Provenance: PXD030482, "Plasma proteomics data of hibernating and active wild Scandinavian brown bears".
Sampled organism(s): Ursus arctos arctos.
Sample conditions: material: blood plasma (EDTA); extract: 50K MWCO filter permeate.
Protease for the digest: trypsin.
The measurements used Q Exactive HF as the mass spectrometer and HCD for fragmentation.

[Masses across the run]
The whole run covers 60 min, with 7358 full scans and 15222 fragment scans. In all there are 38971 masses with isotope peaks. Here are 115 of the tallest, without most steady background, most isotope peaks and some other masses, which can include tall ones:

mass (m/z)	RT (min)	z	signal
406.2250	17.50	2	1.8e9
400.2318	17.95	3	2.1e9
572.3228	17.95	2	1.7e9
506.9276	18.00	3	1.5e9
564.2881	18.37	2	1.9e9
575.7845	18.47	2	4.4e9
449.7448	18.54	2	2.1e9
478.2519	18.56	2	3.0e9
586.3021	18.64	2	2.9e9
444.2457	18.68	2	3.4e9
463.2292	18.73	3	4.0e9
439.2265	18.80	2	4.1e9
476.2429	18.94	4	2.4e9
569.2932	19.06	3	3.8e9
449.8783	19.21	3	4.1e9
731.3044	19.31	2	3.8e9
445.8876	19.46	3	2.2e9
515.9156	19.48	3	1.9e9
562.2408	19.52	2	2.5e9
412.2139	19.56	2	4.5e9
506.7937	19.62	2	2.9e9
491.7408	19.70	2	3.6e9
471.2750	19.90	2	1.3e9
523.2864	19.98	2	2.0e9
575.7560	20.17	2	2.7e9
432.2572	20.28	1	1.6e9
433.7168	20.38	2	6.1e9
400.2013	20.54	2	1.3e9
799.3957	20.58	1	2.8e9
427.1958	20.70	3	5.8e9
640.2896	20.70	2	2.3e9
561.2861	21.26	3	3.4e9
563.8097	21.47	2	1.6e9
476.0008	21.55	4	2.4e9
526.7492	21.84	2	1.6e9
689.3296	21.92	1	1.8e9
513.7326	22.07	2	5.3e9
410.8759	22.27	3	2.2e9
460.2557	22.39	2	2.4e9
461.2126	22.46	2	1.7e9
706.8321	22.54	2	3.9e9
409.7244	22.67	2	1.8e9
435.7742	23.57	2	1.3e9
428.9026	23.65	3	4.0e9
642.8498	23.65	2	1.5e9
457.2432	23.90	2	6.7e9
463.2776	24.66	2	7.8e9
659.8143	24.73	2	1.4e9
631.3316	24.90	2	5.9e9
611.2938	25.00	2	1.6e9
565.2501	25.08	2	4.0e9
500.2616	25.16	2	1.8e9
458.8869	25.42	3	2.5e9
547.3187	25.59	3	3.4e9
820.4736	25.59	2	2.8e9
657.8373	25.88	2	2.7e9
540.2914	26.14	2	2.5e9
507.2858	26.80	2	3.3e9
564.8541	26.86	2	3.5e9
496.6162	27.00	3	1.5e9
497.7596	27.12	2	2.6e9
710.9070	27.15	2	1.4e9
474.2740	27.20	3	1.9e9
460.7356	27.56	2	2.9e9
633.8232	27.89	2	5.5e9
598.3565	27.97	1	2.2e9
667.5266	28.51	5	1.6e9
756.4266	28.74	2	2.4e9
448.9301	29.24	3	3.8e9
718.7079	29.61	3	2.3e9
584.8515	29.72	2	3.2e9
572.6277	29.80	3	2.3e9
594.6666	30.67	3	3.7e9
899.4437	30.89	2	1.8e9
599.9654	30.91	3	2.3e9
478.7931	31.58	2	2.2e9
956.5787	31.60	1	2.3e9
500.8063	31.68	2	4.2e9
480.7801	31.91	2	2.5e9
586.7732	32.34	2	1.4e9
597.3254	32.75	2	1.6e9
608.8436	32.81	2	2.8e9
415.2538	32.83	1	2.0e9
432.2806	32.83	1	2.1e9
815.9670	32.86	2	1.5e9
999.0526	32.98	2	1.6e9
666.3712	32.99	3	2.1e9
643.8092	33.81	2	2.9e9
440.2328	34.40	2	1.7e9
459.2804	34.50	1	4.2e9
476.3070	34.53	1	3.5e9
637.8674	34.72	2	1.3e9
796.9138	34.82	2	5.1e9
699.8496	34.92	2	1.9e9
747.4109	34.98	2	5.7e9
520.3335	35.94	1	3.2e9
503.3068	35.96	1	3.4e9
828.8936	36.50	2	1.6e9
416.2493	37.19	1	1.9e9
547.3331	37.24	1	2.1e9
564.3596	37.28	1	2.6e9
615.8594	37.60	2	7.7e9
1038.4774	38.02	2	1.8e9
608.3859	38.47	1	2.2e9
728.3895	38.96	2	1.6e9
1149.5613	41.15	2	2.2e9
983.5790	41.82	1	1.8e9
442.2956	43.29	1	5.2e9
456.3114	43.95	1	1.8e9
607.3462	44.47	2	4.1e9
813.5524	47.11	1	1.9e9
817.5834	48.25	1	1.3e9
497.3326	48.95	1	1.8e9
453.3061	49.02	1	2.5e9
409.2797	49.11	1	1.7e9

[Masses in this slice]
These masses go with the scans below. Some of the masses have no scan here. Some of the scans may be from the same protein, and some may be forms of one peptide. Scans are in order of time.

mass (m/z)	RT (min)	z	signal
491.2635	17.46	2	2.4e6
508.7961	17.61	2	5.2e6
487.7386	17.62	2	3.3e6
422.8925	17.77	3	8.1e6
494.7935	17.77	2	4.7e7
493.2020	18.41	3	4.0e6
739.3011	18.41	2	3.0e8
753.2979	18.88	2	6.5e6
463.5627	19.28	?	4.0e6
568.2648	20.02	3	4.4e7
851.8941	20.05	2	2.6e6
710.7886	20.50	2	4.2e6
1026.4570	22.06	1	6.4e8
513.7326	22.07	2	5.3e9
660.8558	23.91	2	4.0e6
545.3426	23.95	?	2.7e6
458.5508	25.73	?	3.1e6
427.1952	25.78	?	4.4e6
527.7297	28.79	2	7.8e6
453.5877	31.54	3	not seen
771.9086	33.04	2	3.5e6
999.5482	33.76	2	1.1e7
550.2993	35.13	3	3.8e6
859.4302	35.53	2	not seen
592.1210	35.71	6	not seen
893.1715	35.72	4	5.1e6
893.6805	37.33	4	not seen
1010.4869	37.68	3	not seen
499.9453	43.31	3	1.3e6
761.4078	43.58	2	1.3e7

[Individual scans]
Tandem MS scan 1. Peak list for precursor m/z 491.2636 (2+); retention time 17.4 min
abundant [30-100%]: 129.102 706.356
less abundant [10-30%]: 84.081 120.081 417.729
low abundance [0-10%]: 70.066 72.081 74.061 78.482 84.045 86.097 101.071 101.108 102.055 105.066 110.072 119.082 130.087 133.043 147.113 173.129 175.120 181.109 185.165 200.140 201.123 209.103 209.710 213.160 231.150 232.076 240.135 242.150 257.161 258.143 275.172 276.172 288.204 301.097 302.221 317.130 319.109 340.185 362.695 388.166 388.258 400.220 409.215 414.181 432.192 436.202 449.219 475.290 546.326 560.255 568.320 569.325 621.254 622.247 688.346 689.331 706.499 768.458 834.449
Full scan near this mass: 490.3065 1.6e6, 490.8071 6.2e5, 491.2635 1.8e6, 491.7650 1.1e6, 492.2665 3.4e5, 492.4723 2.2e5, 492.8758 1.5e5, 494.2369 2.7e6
Ions assigned:
imm(Q-17) 84.045
imm(K-17) 84.081
imm(L/I) 86.097
imm(Q) 101.071
imm(K) 101.108
imm(F) 120.081
y1-18 129.102
y1-17 130.087
imm(C(cam)) 133.043
y1 147.113
y2-18 257.161
y2-17 258.143
y2 275.172
b2 276.172
int. C(+57.02)AS-18 301.097
int. C(+57.02)AS 319.109
y3 388.258
int. ASLQ 400.220
y7-17(2+) 409.215
y7(2+) 417.729
int. C(+57.02)ASL 432.192
b3 436.202
y4 475.290
y5 546.326
y6-18 688.346
y6 706.356
y7 834.449
Candidate: FKC(+57.02)ASLQK - 0.99
Protein: Albumin (ALB, A0A384C9B0, Ursus maritimus)

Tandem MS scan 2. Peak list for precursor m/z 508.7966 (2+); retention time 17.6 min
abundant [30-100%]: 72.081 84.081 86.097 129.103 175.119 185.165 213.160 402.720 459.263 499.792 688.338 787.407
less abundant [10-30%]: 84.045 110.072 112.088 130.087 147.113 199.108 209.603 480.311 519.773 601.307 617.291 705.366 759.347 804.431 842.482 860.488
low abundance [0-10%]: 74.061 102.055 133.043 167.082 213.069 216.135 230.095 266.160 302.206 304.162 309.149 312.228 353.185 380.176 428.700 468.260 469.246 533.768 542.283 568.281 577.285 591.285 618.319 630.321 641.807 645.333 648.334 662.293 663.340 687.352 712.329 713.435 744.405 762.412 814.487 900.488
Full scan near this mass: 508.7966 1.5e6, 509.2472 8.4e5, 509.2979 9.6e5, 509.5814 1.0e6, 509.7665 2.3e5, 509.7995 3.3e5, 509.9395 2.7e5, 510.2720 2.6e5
Ions assigned:
imm(V) 72.081
imm(E-18) 84.045
imm(L/I) 86.097
imm(E) 102.055
imm(R-17) 112.088
y1 175.119
a2 185.165
b2 213.160
y2 304.162
b3 312.228
y6(2+) 353.185
y7(2+) 402.720
y8(2+) 459.263
precursor-18(2+) 499.792
y5-17 601.307
y6-18 687.352
y6-17 688.338
y6 705.366
b7 713.435
y7-17 787.407
y7 804.431
b8 842.482
y8-17 900.488
Candidate: VLVSSARER - 0.99
Protein: Albumin (ALB, A0A384C9B0, Ursus maritimus)

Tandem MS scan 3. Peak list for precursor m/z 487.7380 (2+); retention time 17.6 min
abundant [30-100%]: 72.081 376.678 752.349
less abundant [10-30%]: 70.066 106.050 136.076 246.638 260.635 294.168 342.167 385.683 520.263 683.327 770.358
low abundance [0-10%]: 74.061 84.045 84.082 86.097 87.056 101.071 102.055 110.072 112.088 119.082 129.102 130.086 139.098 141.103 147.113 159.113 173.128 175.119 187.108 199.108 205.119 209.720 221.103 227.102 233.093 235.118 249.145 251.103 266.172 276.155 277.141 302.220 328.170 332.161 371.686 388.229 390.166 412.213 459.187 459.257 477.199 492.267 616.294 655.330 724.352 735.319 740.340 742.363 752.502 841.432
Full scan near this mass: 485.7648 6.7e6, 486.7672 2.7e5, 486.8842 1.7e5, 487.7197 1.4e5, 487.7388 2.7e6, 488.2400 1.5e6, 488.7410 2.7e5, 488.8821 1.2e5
Ions assigned:
imm(P) 70.066
imm(V) 72.081
imm(E-18) 84.045
imm(E) 102.055
y1 106.050
imm(H) 110.072
imm(R-17) 112.088
imm(Y) 136.076
y2-18 187.108
int. PE-28 199.108
y2 205.119
int. PE 227.102
int. YS-18 233.093
int. HP 235.118
int. YS 251.103
b4(2+) 260.635
a2 266.172
b2-18 276.155
b2-17 277.141
b2 294.168
b5(2+) 342.167
b6-18(2+) 376.678
b6(2+) 385.683
int. PEY 390.166
int. PEYS 477.199
a4 492.267
b4 520.263
a5 655.330
b5 683.327
a6 742.363
b6-18 752.349
b6 770.358
Candidate: RHPEYSVS - 0.95
Protein: Albumin (ALB, A0A384C9B0, Ursus maritimus)

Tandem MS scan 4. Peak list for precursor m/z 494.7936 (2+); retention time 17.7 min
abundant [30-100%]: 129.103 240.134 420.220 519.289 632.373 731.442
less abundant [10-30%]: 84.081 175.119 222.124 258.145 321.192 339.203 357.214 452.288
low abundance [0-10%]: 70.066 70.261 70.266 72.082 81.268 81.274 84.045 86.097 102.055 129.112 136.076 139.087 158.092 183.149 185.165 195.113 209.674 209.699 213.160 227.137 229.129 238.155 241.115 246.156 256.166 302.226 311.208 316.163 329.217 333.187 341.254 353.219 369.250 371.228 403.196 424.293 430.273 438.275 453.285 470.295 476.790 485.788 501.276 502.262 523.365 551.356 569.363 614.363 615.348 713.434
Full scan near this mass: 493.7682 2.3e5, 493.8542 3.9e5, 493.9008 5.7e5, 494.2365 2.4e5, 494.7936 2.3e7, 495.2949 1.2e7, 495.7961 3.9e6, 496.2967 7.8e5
Ions assigned:
imm(V) 72.082
imm(E-18) 84.045
imm(K-17) 84.081
imm(L/I) 86.097
a1 102.055
y1-17 158.092
y1 175.119
int. VL-28 185.165
int. VL 213.160
b4-17(2+) 227.137
y2-17 229.129
b2-18 240.134
y2 246.156
b2 258.145
y3-17 316.163
a3 329.217
y3 333.187
b3-18 339.203
int. KVL 341.254
b3 357.214
y4-17 403.196
y4 420.220
y8(2+) 430.273
b4-18 452.288
b4 470.295
precursor-18(2+) 485.788
y5-18 501.276
y5-17 502.262
y5 519.289
b5-18 551.356
b5 569.363
y6-18 614.363
y6-17 615.348
y6 632.373
y7-18 713.434
y7 731.442
Candidate: EKVLVSSAR - 0.99
Protein: Albumin (ALB, A0A384C9B0, Ursus maritimus)

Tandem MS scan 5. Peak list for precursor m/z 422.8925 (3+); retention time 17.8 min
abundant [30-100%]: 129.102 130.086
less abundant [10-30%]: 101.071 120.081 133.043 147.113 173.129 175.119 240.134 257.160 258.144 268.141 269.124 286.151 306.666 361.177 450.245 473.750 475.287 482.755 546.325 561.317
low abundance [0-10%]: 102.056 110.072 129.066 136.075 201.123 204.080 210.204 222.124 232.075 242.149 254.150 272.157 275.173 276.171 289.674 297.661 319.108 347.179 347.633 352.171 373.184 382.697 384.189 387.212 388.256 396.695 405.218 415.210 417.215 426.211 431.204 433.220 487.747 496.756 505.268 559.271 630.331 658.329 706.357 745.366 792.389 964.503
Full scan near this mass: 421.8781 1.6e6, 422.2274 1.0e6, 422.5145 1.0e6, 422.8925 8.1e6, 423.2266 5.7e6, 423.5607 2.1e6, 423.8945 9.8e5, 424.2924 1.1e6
Compared with scan 1, the neutral mass is about 285.14 Da heavier. Recurring here: scan 1's y1, y2, y3, y4, y5 and y6. Shifted by that mass: scan 1's b2 to 561.317 (b4 here).
Ions assigned:
imm(Q) 101.071
a1 102.056
imm(F) 120.081
y1-18 129.102
y1-17 130.086
imm(C(cam)) 133.043
y1 147.113
int. SL-28 173.129
int. SL 201.123
int. C(+57.02)A-28 204.080
int. C(+57.02)A 232.075
int. LQ 242.149
y2-18 257.160
y2-17 258.144
b2-18 268.141
b2-17 269.124
b4-18(2+) 272.157
y2 275.173
int. FK 276.171
b2 286.151
int. C(+57.02)AS 319.108
b5-18(2+) 352.171
b5(2+) 361.177
y3 388.256
b6(2+) 396.695
b3-18 415.210
precursor-17(3+) 417.215
b7-18(2+) 431.204
b3 433.220
y4 475.287
y8-17(2+) 482.755
b8-18(2+) 487.747
b8(2+) 496.756
y5 546.325
b4 561.317
y6 706.357
b6 792.389
y8-17 964.503
Candidate: ERFKC(+57.02)ASLQK - 0.99
Protein: Albumin (ALB, A0A384C9B0, Ursus maritimus)

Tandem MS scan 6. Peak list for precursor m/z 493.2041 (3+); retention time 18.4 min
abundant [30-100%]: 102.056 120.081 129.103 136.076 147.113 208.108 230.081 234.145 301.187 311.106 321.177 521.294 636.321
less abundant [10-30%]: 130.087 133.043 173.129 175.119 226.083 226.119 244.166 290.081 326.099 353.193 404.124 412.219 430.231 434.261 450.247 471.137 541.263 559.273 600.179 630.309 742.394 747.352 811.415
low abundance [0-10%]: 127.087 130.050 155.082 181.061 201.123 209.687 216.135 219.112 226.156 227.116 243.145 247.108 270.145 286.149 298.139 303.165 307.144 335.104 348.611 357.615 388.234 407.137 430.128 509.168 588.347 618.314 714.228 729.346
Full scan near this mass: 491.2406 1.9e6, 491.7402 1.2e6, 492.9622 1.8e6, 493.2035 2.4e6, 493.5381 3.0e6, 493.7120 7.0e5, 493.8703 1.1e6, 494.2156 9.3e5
Ions assigned:
imm(E) 102.056
y1-18 129.103
y1-17 130.087
imm(C(cam)) 133.043
imm(Y) 136.076
y1 147.113
int. SI-28 173.129
int. SI 201.123
y2-18 216.135
y2 234.145
b2-64 247.108
int. C(+57.02)E 290.081
y3-18 303.165
b2 311.106
y3 321.177
int. C(+57.02)EN 404.124
b3-64 407.137
y4 434.261
b3 471.137
y5 521.294
b4 600.179
y6-18 618.314
y6 636.321
b5 714.228
y7-17 747.352
Candidate: YM(+15.99)C(+57.02)ENQDSISSK - 0.99
Protein: Albumin (ALB, A0A384C9B0, Ursus maritimus)

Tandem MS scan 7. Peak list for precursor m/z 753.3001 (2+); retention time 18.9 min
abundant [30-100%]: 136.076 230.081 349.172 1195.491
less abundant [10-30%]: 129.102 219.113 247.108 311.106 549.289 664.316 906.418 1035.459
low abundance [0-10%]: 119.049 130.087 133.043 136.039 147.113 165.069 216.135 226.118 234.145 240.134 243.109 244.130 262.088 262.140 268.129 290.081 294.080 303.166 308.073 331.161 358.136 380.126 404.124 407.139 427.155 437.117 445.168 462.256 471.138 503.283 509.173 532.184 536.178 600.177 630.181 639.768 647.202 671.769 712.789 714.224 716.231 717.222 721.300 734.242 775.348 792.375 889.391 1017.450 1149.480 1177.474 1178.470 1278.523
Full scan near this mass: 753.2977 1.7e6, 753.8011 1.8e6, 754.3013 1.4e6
Against scan 6, the neutral mass is about 28.00 Da heavier. Shared peaks include that scan's b2, b3, b4, b5 and y1. Shifted by that mass: that scan's y2 to 262.140, y3 to 349.172, y4 to 462.256, y5 to 549.289, y6 to 664.316.
Ions assigned:
y1-18 129.102
y1-17 130.087
imm(C(cam)) 133.043
imm(Y) 136.076
y1 147.113
int. NQ 243.109
y2-18 244.130
b2-64 247.108
int. C(+57.02)E-28 262.088
y2 262.140
int. C(+57.02)E 290.081
int. M(+15.99)C(+57.02) 308.073
b2 311.106
y3-18 331.161
y3 349.172
int. NQD 358.136
int. C(+57.02)EN 404.124
b3-64 407.139
int. M(+15.99)C(+57.02)E 437.117
int. NQDS 445.168
y4 462.256
b3 471.138
int. C(+57.02)ENQ 532.184
b4-64 536.178
y5 549.289
b4 600.177
y11-64(2+) 639.768
y6 664.316
y11(2+) 671.769
b5 714.224
precursor-64(2+) 721.300
y7-17 775.348
y7 792.375
y8-17 889.391
y8 906.418
y9-18 1017.450
y9 1035.459
y10-18 1177.474
y10-17 1178.470
y10 1195.491
y11-64 1278.523
Candidate: YM(+15.99)C(+57.02)ENQDSISS(+27.99)K - 0.60 or YM(+15.99)C(+57.02)ENQDSIS(+27.99)SK - 0.25
The site of the modification is ambiguous.
Protein: Albumin (ALB, A0A384C9B0, Ursus maritimus)

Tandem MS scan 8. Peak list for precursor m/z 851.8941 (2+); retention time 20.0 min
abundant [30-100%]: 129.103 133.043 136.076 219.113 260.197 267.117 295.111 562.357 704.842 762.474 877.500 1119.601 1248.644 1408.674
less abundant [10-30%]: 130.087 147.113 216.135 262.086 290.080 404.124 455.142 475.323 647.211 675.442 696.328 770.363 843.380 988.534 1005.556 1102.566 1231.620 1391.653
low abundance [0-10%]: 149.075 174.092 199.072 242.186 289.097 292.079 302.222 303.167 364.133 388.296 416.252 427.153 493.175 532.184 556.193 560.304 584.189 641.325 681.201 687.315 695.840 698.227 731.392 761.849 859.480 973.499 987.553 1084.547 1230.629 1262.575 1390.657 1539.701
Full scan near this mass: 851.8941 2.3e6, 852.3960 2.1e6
Ions assigned:
y1-18 129.103
y1-17 130.087
imm(C(cam)) 133.043
imm(Y) 136.076
y1 147.113
int. SK 216.135
y2-18 242.186
y2 260.197
int. C(+57.02)E-28 262.086
a2 267.117
int. C(+57.02)E 290.080
int. MC(+57.02) 292.079
b2 295.111
int. SSK 303.167
y3 388.296
int. C(+57.02)EN 404.124
int. ISSK 416.252
b3 455.142
y4 475.323
int. C(+57.02)ENQ 532.184
a4 556.193
y10(2+) 560.304
y5 562.357
b4 584.189
y6 675.442
b5-17 681.201
y12-18(2+) 695.840
y12-17(2+) 696.328
b5 698.227
y12(2+) 704.842
y13-17(2+) 761.849
y7 762.474
y13(2+) 770.363
precursor-17(2+) 843.380
y8 877.500
y9-18 987.553
y9-17 988.534
y9 1005.556
y10-17 1102.566
y10 1119.601
y11-18 1230.629
y11-17 1231.620
y11 1248.644
y12-18 1390.657
y12-17 1391.653
y12 1408.674
Candidate: YMC(+57.02)ENQDSISSKLK - 0.99
Protein: Albumin (ALB, A0A384C9B0, Ursus maritimus)

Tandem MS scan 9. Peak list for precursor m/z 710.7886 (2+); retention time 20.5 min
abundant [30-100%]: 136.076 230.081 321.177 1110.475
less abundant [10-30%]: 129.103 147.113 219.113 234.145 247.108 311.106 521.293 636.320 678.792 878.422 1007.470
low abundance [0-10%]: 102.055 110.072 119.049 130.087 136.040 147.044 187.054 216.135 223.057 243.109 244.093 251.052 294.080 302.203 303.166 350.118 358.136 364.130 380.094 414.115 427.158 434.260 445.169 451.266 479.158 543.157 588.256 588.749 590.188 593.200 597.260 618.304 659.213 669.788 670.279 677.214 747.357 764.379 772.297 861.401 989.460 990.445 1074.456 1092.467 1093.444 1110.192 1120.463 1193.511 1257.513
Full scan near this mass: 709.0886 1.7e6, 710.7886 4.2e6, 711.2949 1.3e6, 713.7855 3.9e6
Relative to scan 6, the neutral mass is about 57.03 Da lighter. Recurring here: scan 6's b2, y1, y2, y3, y4, y5 and y6. Moved by the same mass: that scan's b3 to 414.115, b4 to 543.157.
Ions assigned:
imm(E) 102.055
y1-18 129.103
y1-17 130.087
imm(Y) 136.076
y1 147.113
y2-18 216.135
int. M(+15.99)C-28 223.057
y2 234.145
int. NQ 243.109
int. EN 244.093
b2-64 247.108
int. M(+15.99)C 251.052
y3-18 303.166
b2 311.106
y3 321.177
b3-64 350.118
int. NQD 358.136
int. M(+15.99)CE 380.094
b3 414.115
y4 434.260
int. NQDS 445.169
b4-64 479.158
y5 521.293
b4 543.157
b5-64 593.200
y6-18 618.304
y6 636.320
precursor-64(2+) 678.792
y7-17 747.357
y7 764.379
y8-17 861.401
y8 878.422
y9-18 989.460
y9-17 990.445
y9 1007.470
y10-18 1092.467
y10-17 1093.444
y10 1110.475
y11-64 1193.511
y11 1257.513
Candidate: YM(+15.99)CENQDSISSK - 0.99
Protein: Albumin (ALB, A0A384C9B0, Ursus maritimus)

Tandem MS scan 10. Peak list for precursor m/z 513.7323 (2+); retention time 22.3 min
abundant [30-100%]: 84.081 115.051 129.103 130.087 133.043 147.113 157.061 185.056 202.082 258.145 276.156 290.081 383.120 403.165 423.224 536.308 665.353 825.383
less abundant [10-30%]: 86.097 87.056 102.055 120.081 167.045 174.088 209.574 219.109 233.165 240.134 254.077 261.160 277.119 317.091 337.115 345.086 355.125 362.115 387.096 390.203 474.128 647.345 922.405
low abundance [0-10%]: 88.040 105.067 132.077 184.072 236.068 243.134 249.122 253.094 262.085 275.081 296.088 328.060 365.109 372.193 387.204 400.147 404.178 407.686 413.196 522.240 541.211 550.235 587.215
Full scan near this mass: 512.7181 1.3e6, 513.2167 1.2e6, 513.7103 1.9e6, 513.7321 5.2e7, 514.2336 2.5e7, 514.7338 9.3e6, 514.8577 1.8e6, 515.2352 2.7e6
Ions assigned:
imm(K-17) 84.081
imm(L/I) 86.097
imm(N) 87.056
imm(E) 102.055
imm(F) 120.081
y1-18 129.103
y1-17 130.087
imm(C(cam)) 133.043
y1 147.113
a2 174.088
b2-18 184.072
b2-17 185.056
b2 202.082
int. LF-28 233.165
int. EL 243.134
int. FE-28 249.122
y2-18 258.145
int. LF 261.160
int. C(+57.02)E-28 262.085
int. NC(+57.02) 275.081
y2 276.156
int. FE 277.119
int. C(+57.02)E 290.081
b3-17 345.086
b3 362.115
int. ELF-18 372.193
int. ELF 390.203
int. C(+57.02)EL 403.165
y6(2+) 413.196
y3 423.224
b4-17 474.128
y4 536.308
int. C(+57.02)ELF 550.235
b5-17 587.215
y5-18 647.345
y5 665.353
y6 825.383
y7-17 922.405
Candidate: SNC(+57.02)ELFEK - 0.99
Protein: Albumin (ALB, A0A384C9B0, Ursus maritimus)

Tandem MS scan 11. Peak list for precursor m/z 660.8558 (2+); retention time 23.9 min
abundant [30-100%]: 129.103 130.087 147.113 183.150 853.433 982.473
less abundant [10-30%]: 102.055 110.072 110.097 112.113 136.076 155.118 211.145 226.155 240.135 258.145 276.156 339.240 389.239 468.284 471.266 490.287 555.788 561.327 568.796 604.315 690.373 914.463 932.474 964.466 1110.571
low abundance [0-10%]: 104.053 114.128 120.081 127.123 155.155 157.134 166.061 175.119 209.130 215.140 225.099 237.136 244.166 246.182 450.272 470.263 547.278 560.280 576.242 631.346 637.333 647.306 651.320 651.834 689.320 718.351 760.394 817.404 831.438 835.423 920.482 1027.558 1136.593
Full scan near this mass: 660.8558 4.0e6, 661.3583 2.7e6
Ions assigned:
imm(E) 102.055
a1 112.113
y1-18 129.103
y1-17 130.087
imm(Y) 136.076
y1 147.113
a2 183.150
b2 211.145
int. TL 215.140
y2-18 258.145
y2 276.156
b3 339.240
y3 389.239
b4-18 450.272
b4 468.284
y4 490.287
y9-17(2+) 547.278
y9(2+) 555.788
y5 561.327
b5 631.346
y6 690.373
b6 760.394
y7-18 835.423
y7 853.433
b8-18 914.463
b8 932.474
y8-18 964.466
y8 982.473
b9-18 1027.558
y9 1110.571
Candidate: (+26.02)-LAKEYEATLEK - 0.75
Protein: Albumin (ALB, A0A384C9B0, Ursus maritimus), if the peptide is right

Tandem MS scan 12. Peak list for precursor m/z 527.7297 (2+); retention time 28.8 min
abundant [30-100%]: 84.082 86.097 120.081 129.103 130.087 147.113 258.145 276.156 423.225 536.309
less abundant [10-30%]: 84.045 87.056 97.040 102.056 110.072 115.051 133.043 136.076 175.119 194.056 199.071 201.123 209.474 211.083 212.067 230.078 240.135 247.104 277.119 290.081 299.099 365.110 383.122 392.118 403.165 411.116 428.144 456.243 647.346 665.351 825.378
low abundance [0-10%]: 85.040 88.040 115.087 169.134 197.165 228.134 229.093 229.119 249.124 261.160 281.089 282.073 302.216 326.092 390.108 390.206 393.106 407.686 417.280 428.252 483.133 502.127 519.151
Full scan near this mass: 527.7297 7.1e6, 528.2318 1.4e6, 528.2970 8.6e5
Relative to scan 10, this peptide measures about 27.99 Da heavier. The peaks in common include that scan's y1, y2, y3, y4, y5 and y6. Moved by the same mass: scan 10's b2 to 230.078, b3 to 390.108.
Ions assigned:
imm(E-18) 84.045
imm(K-17) 84.082
imm(L/I) 86.097
imm(N) 87.056
a1 88.040
imm(E) 102.056
imm(F) 120.081
y1-18 129.103
y1-17 130.087
imm(C(cam)) 133.043
y1 147.113
b2-18 212.067
b2 230.078
int. FE-28 249.124
y2-18 258.145
int. LF 261.160
y2 276.156
int. FE 277.119
int. C(+57.02)E 290.081
b3 390.108
int. ELF 390.206
int. C(+57.02)EL 403.165
y3 423.225
b4-17 502.127
b4 519.151
y4 536.309
y5-18 647.346
y5 665.351
y6 825.378
Candidate: (+27.99)-SNC(+57.02)ELFEK - 0.85
Protein: Albumin (ALB, A0A384C9B0, Ursus maritimus)

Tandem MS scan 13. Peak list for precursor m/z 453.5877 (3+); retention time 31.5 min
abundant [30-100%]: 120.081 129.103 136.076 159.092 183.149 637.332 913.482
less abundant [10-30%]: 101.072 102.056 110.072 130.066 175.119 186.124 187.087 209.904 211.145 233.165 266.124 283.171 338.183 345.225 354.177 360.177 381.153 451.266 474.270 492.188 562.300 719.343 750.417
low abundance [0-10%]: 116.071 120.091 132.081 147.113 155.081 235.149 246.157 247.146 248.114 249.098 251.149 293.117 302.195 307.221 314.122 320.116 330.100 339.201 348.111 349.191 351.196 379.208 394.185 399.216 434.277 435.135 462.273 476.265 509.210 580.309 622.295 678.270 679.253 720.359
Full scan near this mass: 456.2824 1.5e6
Ions assigned:
imm(E) 102.056
imm(F) 120.081
imm(Y) 136.076
y1 175.119
a2 233.165
y2 246.157
y3 345.225
int. GKY 349.191
int. LGKY 462.273
y4 474.270
y5 637.332
y6 750.417
y7 913.482
Candidate: FLGKYLYEVAR - 0.99
Protein: Albumin (ALB, A0A384C9B0, Ursus maritimus)

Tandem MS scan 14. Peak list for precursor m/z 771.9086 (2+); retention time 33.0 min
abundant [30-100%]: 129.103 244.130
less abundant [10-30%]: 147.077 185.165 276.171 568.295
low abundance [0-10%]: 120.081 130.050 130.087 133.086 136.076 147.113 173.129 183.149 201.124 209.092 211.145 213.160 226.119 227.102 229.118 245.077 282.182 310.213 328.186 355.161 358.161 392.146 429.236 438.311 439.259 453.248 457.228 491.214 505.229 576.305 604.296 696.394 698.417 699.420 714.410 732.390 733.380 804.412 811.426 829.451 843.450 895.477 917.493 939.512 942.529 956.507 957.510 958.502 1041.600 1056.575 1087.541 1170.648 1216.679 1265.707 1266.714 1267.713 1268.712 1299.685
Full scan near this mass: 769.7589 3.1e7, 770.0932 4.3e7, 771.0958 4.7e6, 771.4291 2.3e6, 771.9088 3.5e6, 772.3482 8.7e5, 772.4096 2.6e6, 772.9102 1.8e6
Ions assigned:
imm(F) 120.081
y1-17 130.050
y1 147.077
int. PL-28 183.149
a2 185.165
int. LD-28 201.124
int. PL 211.145
b2 213.160
y2-18 226.119
y2-17 227.102
int. LD 229.118
y2 244.130
int. DE 245.077
int. FK 276.171
int. PLV 310.213
b3 328.186
y3-18 355.161
int. LDE 358.161
int. DEF 392.146
a4 429.236
int. KPLV 438.311
int. PLVE 439.259
b4 457.228
int. LDEF 505.229
int. PLVEE 568.295
a5 576.305
b5 604.296
b6 732.390
y7 811.426
b7 829.451
y8 939.512
b8 942.529
b9 1041.600
b10 1170.648
b11 1299.685
Candidate: VLDEFKPLVEEPQ - 0.99
Protein: Albumin (ALB, A0A384C9B0, Ursus maritimus)

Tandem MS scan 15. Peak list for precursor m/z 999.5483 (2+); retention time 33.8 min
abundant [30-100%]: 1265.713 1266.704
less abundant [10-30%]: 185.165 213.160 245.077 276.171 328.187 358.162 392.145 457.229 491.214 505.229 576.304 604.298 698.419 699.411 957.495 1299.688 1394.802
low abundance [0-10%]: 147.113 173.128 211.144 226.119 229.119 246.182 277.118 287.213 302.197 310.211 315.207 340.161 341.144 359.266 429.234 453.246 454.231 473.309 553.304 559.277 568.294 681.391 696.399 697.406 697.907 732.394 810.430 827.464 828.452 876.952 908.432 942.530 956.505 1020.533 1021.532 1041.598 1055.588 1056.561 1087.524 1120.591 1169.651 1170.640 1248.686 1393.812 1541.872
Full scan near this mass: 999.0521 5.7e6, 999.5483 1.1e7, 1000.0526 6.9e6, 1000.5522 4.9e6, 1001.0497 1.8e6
Compared with scan 14, the neutral mass is about 455.28 Da heavier. The peaks in common include that scan's b3, b4, b5, b6, b8, b9, b10 and b11. Shifted by that mass: scan 14's y2 to 699.411 (y6 here), y7 to 1266.704 (y11 here), y8 to 1394.802 (y12 here).
Ions assigned:
y1 147.113
a2 185.165
int. PL 211.144
b2 213.160
int. LD 229.119
int. DE 245.077
y2 246.182
int. FK 276.171
int. EF 277.118
int. PLV 310.211
b3 328.187
int. PQ(+0.98)N 341.144
int. LDE 358.162
y3 359.266
int. DEF 392.145
a4 429.234
int. PQ(+0.98)NL 454.231
b4 457.229
y4 473.309
int. LDEF 505.229
a5 576.304
b5 604.298
y12(2+) 697.907
y6 699.411
b6 732.394
y7-18 810.430
y7 828.452
b15(2+) 876.952
b8 942.530
y8 957.495
b9 1041.598
y9 1056.561
y10 1169.651
b10 1170.640
y11-18 1248.686
y11 1266.704
b11 1299.688
y12 1394.802
y13 1541.872
Candidate: VLDEFKPLVEEPQ(+0.98)NLVK - 0.90 or VLDEFKPLVEEPQN(+0.98)LVK - 0.05
The site of the modification is ambiguous.
Protein: Albumin (ALB, A0A384C9B0, Ursus maritimus)

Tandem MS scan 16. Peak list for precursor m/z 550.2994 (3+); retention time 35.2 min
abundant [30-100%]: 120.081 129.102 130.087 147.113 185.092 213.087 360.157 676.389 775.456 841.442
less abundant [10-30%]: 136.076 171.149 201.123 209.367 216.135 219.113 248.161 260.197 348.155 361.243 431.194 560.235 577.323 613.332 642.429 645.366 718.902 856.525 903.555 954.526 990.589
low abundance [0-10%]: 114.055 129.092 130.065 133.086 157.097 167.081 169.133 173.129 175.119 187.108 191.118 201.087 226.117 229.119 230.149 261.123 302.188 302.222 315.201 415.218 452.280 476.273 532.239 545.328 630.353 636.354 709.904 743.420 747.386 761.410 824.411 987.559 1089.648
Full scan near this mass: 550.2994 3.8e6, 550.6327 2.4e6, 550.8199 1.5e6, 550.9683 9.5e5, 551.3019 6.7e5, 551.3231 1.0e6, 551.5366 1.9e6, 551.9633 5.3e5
Ions assigned:
imm(F) 120.081
y1-18 129.102
y1-17 130.087
y1 147.113
int. VT-28 173.129
a2 185.092
int. VS 187.108
int. FA-28 191.118
int. AE 201.087
int. VT 201.123
b2 213.087
int. SK 216.135
int. FA 219.113
int. EV 229.119
y2-18 230.149
y2 248.161
int. VSK 315.201
int. FAE 348.155
b3 360.157
y3 361.243
int. VVTD 415.218
b4 431.194
y8(2+) 452.280
y4 476.273
a5 532.239
y10(2+) 545.328
b5 560.235
y5 577.323
y12(2+) 645.366
y6 676.389
y13-18(2+) 709.904
y13(2+) 718.902
y7 775.456
y8 903.555
y9 990.589
y10 1089.648
Candidate: (+26.02)-ADFAEVSKVVTDLTK - 0.90
Protein: Albumin (ALB, A0A384C9B0, Ursus maritimus)

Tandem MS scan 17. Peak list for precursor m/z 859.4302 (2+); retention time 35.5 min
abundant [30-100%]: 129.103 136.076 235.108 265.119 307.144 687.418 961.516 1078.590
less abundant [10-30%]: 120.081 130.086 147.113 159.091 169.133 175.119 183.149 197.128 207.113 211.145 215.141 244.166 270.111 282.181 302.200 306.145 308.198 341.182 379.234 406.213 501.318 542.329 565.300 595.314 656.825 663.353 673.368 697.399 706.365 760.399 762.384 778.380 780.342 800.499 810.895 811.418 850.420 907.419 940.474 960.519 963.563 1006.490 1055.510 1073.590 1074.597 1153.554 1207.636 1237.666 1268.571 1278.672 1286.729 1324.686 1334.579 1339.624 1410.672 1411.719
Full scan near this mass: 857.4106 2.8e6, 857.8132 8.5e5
Ions assigned:
imm(F) 120.081
y1-18 129.103
y1-17 130.086
y1 147.113
int. PLA 282.181
y2 307.144
b3 308.198
b4 379.234
y3 406.213
b6 565.300
b12(2+) 656.825
y5 663.353
b13(2+) 706.365
y13(2+) 762.384
y6 778.380
y14(2+) 810.895
precursor-18(2+) 850.420
y7 907.419
b9 940.474
y8 1006.490
b10 1055.510
y9 1153.554
y10 1268.571
y11 1339.624
y12 1410.672
b13 1411.719
Candidate: PPLAADFVEDKEVC(+57.02)K - 0.99
Protein: Albumin (ALB, A0A384C9B0, Ursus maritimus)

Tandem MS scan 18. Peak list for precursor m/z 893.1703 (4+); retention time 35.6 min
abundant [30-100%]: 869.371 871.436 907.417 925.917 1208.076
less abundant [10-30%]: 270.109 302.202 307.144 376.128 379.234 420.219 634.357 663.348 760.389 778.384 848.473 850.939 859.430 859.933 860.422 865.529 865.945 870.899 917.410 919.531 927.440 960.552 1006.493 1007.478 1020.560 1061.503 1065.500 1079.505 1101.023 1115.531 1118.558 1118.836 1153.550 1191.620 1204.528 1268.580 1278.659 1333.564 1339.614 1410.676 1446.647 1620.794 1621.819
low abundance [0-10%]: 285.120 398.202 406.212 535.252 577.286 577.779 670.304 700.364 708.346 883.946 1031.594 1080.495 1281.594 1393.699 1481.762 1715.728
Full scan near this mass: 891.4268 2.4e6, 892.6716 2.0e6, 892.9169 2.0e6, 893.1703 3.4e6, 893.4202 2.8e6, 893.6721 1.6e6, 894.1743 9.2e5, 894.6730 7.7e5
Relative to scan 17, the neutral mass is about 1851.81 Da heavier. Shared peaks include scan 17's y5, y6, y7, y8, y9, y10, y11 and y12.
Ions assigned:
y2 307.144
b3 376.128
int. PPLA 379.234
y3 406.212
y4 535.252
y9(2+) 577.286
y5 663.348
y11(2+) 670.304
y6 778.384
y15(2+) 859.430
y15(2+)+i 859.933
y7 907.417
y8 1006.493
y28(3+) 1065.500
b19(2+) 1080.495
y29(3+) 1118.836
y9 1153.550
b10 1204.528
y10 1268.580
b11 1333.564
y11 1339.614
y12 1410.676
b12 1446.647
y14 1620.794
Candidate: SQC(+57.02)LSEVERDELPGDLPPLAADFVEDKEVC(+57.02)K + an aluminium ion in place of three protons (+23.958 Da) (site open) - 0.90
Protein: Albumin (ALB, A0A384C9B0, Ursus maritimus)

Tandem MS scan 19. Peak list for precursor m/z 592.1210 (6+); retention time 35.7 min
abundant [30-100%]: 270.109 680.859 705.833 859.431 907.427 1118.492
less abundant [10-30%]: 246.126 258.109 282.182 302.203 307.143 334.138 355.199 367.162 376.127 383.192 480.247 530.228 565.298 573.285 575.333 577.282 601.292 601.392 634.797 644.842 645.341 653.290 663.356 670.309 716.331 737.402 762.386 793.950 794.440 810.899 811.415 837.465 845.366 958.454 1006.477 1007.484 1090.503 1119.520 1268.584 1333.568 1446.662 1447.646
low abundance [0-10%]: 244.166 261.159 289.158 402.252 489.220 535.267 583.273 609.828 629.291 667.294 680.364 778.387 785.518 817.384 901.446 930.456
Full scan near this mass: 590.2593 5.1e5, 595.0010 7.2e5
Ions assigned:
int. AAD 258.109
int. PGD 270.109
int. PLA 282.182
y2 307.143
int. ADF 334.138
b3 376.127
int. LPGD 383.192
int. PGDLP 480.247
b4 489.220
int. PPLAAD 565.298
y15(3+) 573.285
y9(2+) 577.282
y10(2+) 634.797
y5-18 645.341
y5 663.356
b11(2+) 667.294
y11(2+) 670.309
y12(2+) 705.833
y13(2+) 762.386
y6 778.387
y14(2+) 810.899
y15(2+) 859.431
y7 907.427
y8 1006.477
y8+i 1007.484
y10 1268.584
b11 1333.568
b12 1446.662
Candidate: SQC(+57.02)LSEVERDELPGDLPPLAADFVEDKEVC(+57.02)K isolated at M+2 - 0.99
Protein: Albumin (ALB, A0A384C9B0, Ursus maritimus)

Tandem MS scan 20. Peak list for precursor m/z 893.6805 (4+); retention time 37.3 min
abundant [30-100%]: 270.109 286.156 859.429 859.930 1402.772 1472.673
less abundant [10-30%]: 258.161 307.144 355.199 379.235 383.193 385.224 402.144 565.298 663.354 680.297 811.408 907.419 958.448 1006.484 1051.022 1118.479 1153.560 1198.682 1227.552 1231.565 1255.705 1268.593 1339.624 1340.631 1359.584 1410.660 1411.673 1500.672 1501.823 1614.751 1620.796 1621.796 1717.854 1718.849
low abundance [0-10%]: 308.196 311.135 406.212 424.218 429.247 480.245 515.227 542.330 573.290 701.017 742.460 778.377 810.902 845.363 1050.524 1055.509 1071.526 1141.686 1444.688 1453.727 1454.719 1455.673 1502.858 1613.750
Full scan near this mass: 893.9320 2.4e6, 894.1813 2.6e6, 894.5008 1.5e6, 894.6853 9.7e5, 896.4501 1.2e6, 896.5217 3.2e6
Against scan 18, the neutral mass is about 2.04 Da heavier. Shared peaks include that scan's y7, y8, y9, y10, y11, y12, y14 and y15(2+).
Ions assigned:
int. PGD 270.109
y2 307.144
int. LPP 308.196
int. PPLA 379.235
int. LPGD 383.193
b3 402.144
y3 406.212
int. PGDLP 480.245
b4 515.227
int. PPLAAD 565.298
y15(3+) 573.290
y5 663.354
b11(2+) 680.297
y6 778.377
y14(2+) 810.902
y14(2+)+i 811.408
y15(2+) 859.429
y15(2+)+i 859.930
y7 907.419
y8 1006.484
y19(2+) 1050.524
y19(2+)+i 1051.022
y9 1153.560
y10 1268.593
y11 1339.624
b11 1359.584
y12 1410.660
y12+i 1411.673
b12 1472.673
y14 1620.796
y14+i 1621.796
y15 1717.854
y15+i 1718.849
Candidate: (+26.02)-SQC(+57.02)LSEVERDELPGDLPPLAADFVEDKEVC(+57.02)K - 0.80
Protein: Albumin (ALB, A0A384C9B0, Ursus maritimus), if the peptide is right

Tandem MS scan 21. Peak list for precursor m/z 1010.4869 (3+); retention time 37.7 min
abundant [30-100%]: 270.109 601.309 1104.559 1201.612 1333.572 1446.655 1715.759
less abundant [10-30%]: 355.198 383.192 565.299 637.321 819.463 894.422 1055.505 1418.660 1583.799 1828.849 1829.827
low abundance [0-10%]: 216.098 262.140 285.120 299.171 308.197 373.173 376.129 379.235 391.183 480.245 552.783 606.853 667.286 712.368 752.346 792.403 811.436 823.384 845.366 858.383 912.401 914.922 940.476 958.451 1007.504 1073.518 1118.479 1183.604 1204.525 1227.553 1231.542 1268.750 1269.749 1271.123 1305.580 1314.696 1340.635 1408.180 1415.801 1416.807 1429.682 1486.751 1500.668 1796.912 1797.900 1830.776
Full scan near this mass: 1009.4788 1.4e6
Against scan 18, the neutral mass is about 540.21 Da lighter. Recurring here: that scan's b3, b10, b11 and b12.
Ions assigned:
b2 216.098
y2 262.140
int. PGD 270.109
int. LPP 308.197
y3-18 373.173
b3 376.129
int. PPLA 379.235
int. LPGD 383.192
y3 391.183
int. PGDLP 480.245
y10(2+) 552.783
int. PPLAAD 565.299
y11(2+) 601.309
y5 637.321
b11(2+) 667.286
y6 752.346
y15(2+) 792.403
y7 823.384
b15(2+) 858.383
y8 894.422
b16(2+) 914.922
y9 1007.504
y10 1104.559
y11-18 1183.604
y11 1201.612
b10 1204.525
y23(2+) 1271.123
a11 1305.580
y12 1314.696
b11 1333.572
a12 1418.660
b12 1446.655
y14 1486.751
y15 1583.799
b15 1715.759
b16 1828.849
Candidate: SQC(+57.02)LSEVERDELPGDLPPLAADFVEDK - 0.99
Protein: Albumin (ALB, A0A384C9B0, Ursus maritimus)

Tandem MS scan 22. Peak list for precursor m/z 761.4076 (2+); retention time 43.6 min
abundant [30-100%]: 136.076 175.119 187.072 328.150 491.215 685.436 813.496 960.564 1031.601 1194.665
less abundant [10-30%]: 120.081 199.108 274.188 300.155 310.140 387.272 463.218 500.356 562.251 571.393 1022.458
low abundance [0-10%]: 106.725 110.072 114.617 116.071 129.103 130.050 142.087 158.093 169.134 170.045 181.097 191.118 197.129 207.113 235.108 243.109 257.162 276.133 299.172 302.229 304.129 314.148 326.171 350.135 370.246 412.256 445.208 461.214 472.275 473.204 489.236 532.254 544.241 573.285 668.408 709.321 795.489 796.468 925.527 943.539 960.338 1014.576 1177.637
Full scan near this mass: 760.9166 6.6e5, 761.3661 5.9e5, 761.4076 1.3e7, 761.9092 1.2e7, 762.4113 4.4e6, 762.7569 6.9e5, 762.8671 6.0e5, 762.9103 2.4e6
Ions assigned:
imm(F) 120.081
imm(Y) 136.076
b1 142.087
y1-17 158.093
y1 175.119
b2-18 181.097
int. GE 187.072
b2 199.108
int. YA-28 207.113
int. YA 235.108
int. QN 243.109
y2-17 257.162
y2 274.188
int. FQ 276.133
int. NAL 299.172
a3 300.155
b3-18 310.140
int. QNA 314.148
b3 328.150
int. GEY 350.135
y3-17 370.246
y3 387.272
int. NALL 412.256
int. AFQN 461.214
a4 463.218
y8-17(2+) 472.275
b4-18 473.204
b4 491.215
y4 500.356
b5-18 544.241
b5 562.251
y5 571.393
y6-17 668.408
y6 685.436
b6 709.321
y7-17 796.468
y7 813.496
y8-17 943.539
y8 960.564
y9-17 1014.576
b9 1022.458
y9 1031.601
y10-17 1177.637
y10 1194.665
Candidate: (+27.99)-LGEYAFQNALLVR - 0.85
Protein: Albumin (ALB, A0A384C9B0, Ursus maritimus)

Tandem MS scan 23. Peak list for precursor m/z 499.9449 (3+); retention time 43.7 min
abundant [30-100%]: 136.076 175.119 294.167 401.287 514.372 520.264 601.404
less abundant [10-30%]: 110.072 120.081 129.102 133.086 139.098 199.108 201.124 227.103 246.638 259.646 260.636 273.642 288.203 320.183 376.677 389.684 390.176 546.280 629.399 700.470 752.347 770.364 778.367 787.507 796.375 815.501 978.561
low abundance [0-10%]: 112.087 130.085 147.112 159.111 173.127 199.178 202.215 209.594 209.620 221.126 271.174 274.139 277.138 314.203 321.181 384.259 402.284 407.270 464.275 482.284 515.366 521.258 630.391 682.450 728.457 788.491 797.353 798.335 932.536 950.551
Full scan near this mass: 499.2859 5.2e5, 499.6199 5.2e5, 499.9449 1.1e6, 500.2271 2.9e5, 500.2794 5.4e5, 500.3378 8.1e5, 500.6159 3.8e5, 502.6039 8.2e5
Against scan 3, the neutral mass is about 523.35 Da heavier. The peaks in common include that scan's b2, b4, b4(2+) and b6. Moved by the same mass: scan 3's y1 to 629.399 (y5 here).
Ions assigned:
imm(H) 110.072
imm(R-17) 112.087
imm(Y) 136.076
y1 175.119
int. PE-28 199.108
int. PE 227.103
b4(2+) 260.636
y2-17 271.174
b2-17 277.138
y2 288.203
b2 294.167
b6-18(2+) 376.677
y3-17 384.259
y3 401.287
y4 514.372
b4 520.264
y5 629.399
b6-18 752.347
b6 770.364
y7 815.501
y8 978.561
Candidate: RHPEYSVS(+27.99)LLLR - 0.70 or RHPEYS(+27.99)VSLLLR - 0.15
The site of the modification is ambiguous.
Protein: Albumin (ALB, A0A384C9B0, Ursus maritimus)

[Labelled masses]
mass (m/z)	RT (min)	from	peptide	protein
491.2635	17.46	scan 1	FKC(+57.02)ASLQK	ALB
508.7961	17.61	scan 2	VLVSSARER	ALB
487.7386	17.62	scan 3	RHPEYSVS	ALB
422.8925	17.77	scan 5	ERFKC(+57.02)ASLQK	ALB
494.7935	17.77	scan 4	EKVLVSSAR	ALB
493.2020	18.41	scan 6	YM(+15.99)C(+57.02)ENQDSISSK	ALB
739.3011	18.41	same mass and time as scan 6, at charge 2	YM(+15.99)C(+57.02)ENQDSISSK	ALB
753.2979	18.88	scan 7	YM(+15.99)C(+57.02)ENQDSISS(+27.99)K (site uncertain)	ALB
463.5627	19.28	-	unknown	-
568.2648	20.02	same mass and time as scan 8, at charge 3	YMC(+57.02)ENQDSISSKLK	ALB
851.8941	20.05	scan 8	YMC(+57.02)ENQDSISSKLK	ALB
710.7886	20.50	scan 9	YM(+15.99)CENQDSISSK	ALB
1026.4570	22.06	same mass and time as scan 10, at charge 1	SNC(+57.02)ELFEK	ALB
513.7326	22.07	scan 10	SNC(+57.02)ELFEK	ALB
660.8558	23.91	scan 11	(+26.02)-LAKEYEATLEK (uncertain)	ALB, if the peptide is right
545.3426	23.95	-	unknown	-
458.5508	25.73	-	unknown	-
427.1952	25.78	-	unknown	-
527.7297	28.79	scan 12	(+27.99)-SNC(+57.02)ELFEK	ALB
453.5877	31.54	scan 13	FLGKYLYEVAR	ALB
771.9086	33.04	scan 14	VLDEFKPLVEEPQ	ALB
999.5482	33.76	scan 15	VLDEFKPLVEEPQ(+0.98)NLVK (site uncertain)	ALB
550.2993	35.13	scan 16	(+26.02)-ADFAEVSKVVTDLTK	ALB
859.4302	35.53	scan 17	PPLAADFVEDKEVC(+57.02)K	ALB
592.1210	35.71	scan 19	SQC(+57.02)LSEVERDELPGDLPPLAADFVEDKEVC(+57.02)K isolated at M+2	ALB
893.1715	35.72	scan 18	SQC(+57.02)LSEVERDELPGDLPPLAADFVEDKEVC(+57.02)K with an aluminium ion in place of three protons (+23.958 Da); the site is not settled	ALB
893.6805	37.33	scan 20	(+26.02)-SQC(+57.02)LSEVERDELPGDLPPLAADFVEDKEVC(+57.02)K (uncertain)	ALB, if the peptide is right
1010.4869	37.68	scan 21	SQC(+57.02)LSEVERDELPGDLPPLAADFVEDK	ALB
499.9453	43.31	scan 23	RHPEYSVS(+27.99)LLLR (site uncertain)	ALB
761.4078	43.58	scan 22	(+27.99)-LGEYAFQNALLVR	ALB

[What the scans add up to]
- Scans 1, 2, 3, 4, 5, 6, 7, 8, 9, 10, 12, 13, 14, 15, 16, 17, 18, 19, 21, 22 and 23: 17 peptides of Albumin (ALB, A0A384C9B0, Ursus maritimus). These scans cover residues 158-168, 211-229, 250-264, 287-300, 311-341, 361-372 and 397-434 of its 608 residues. Scans 11 and 20 may belong here too.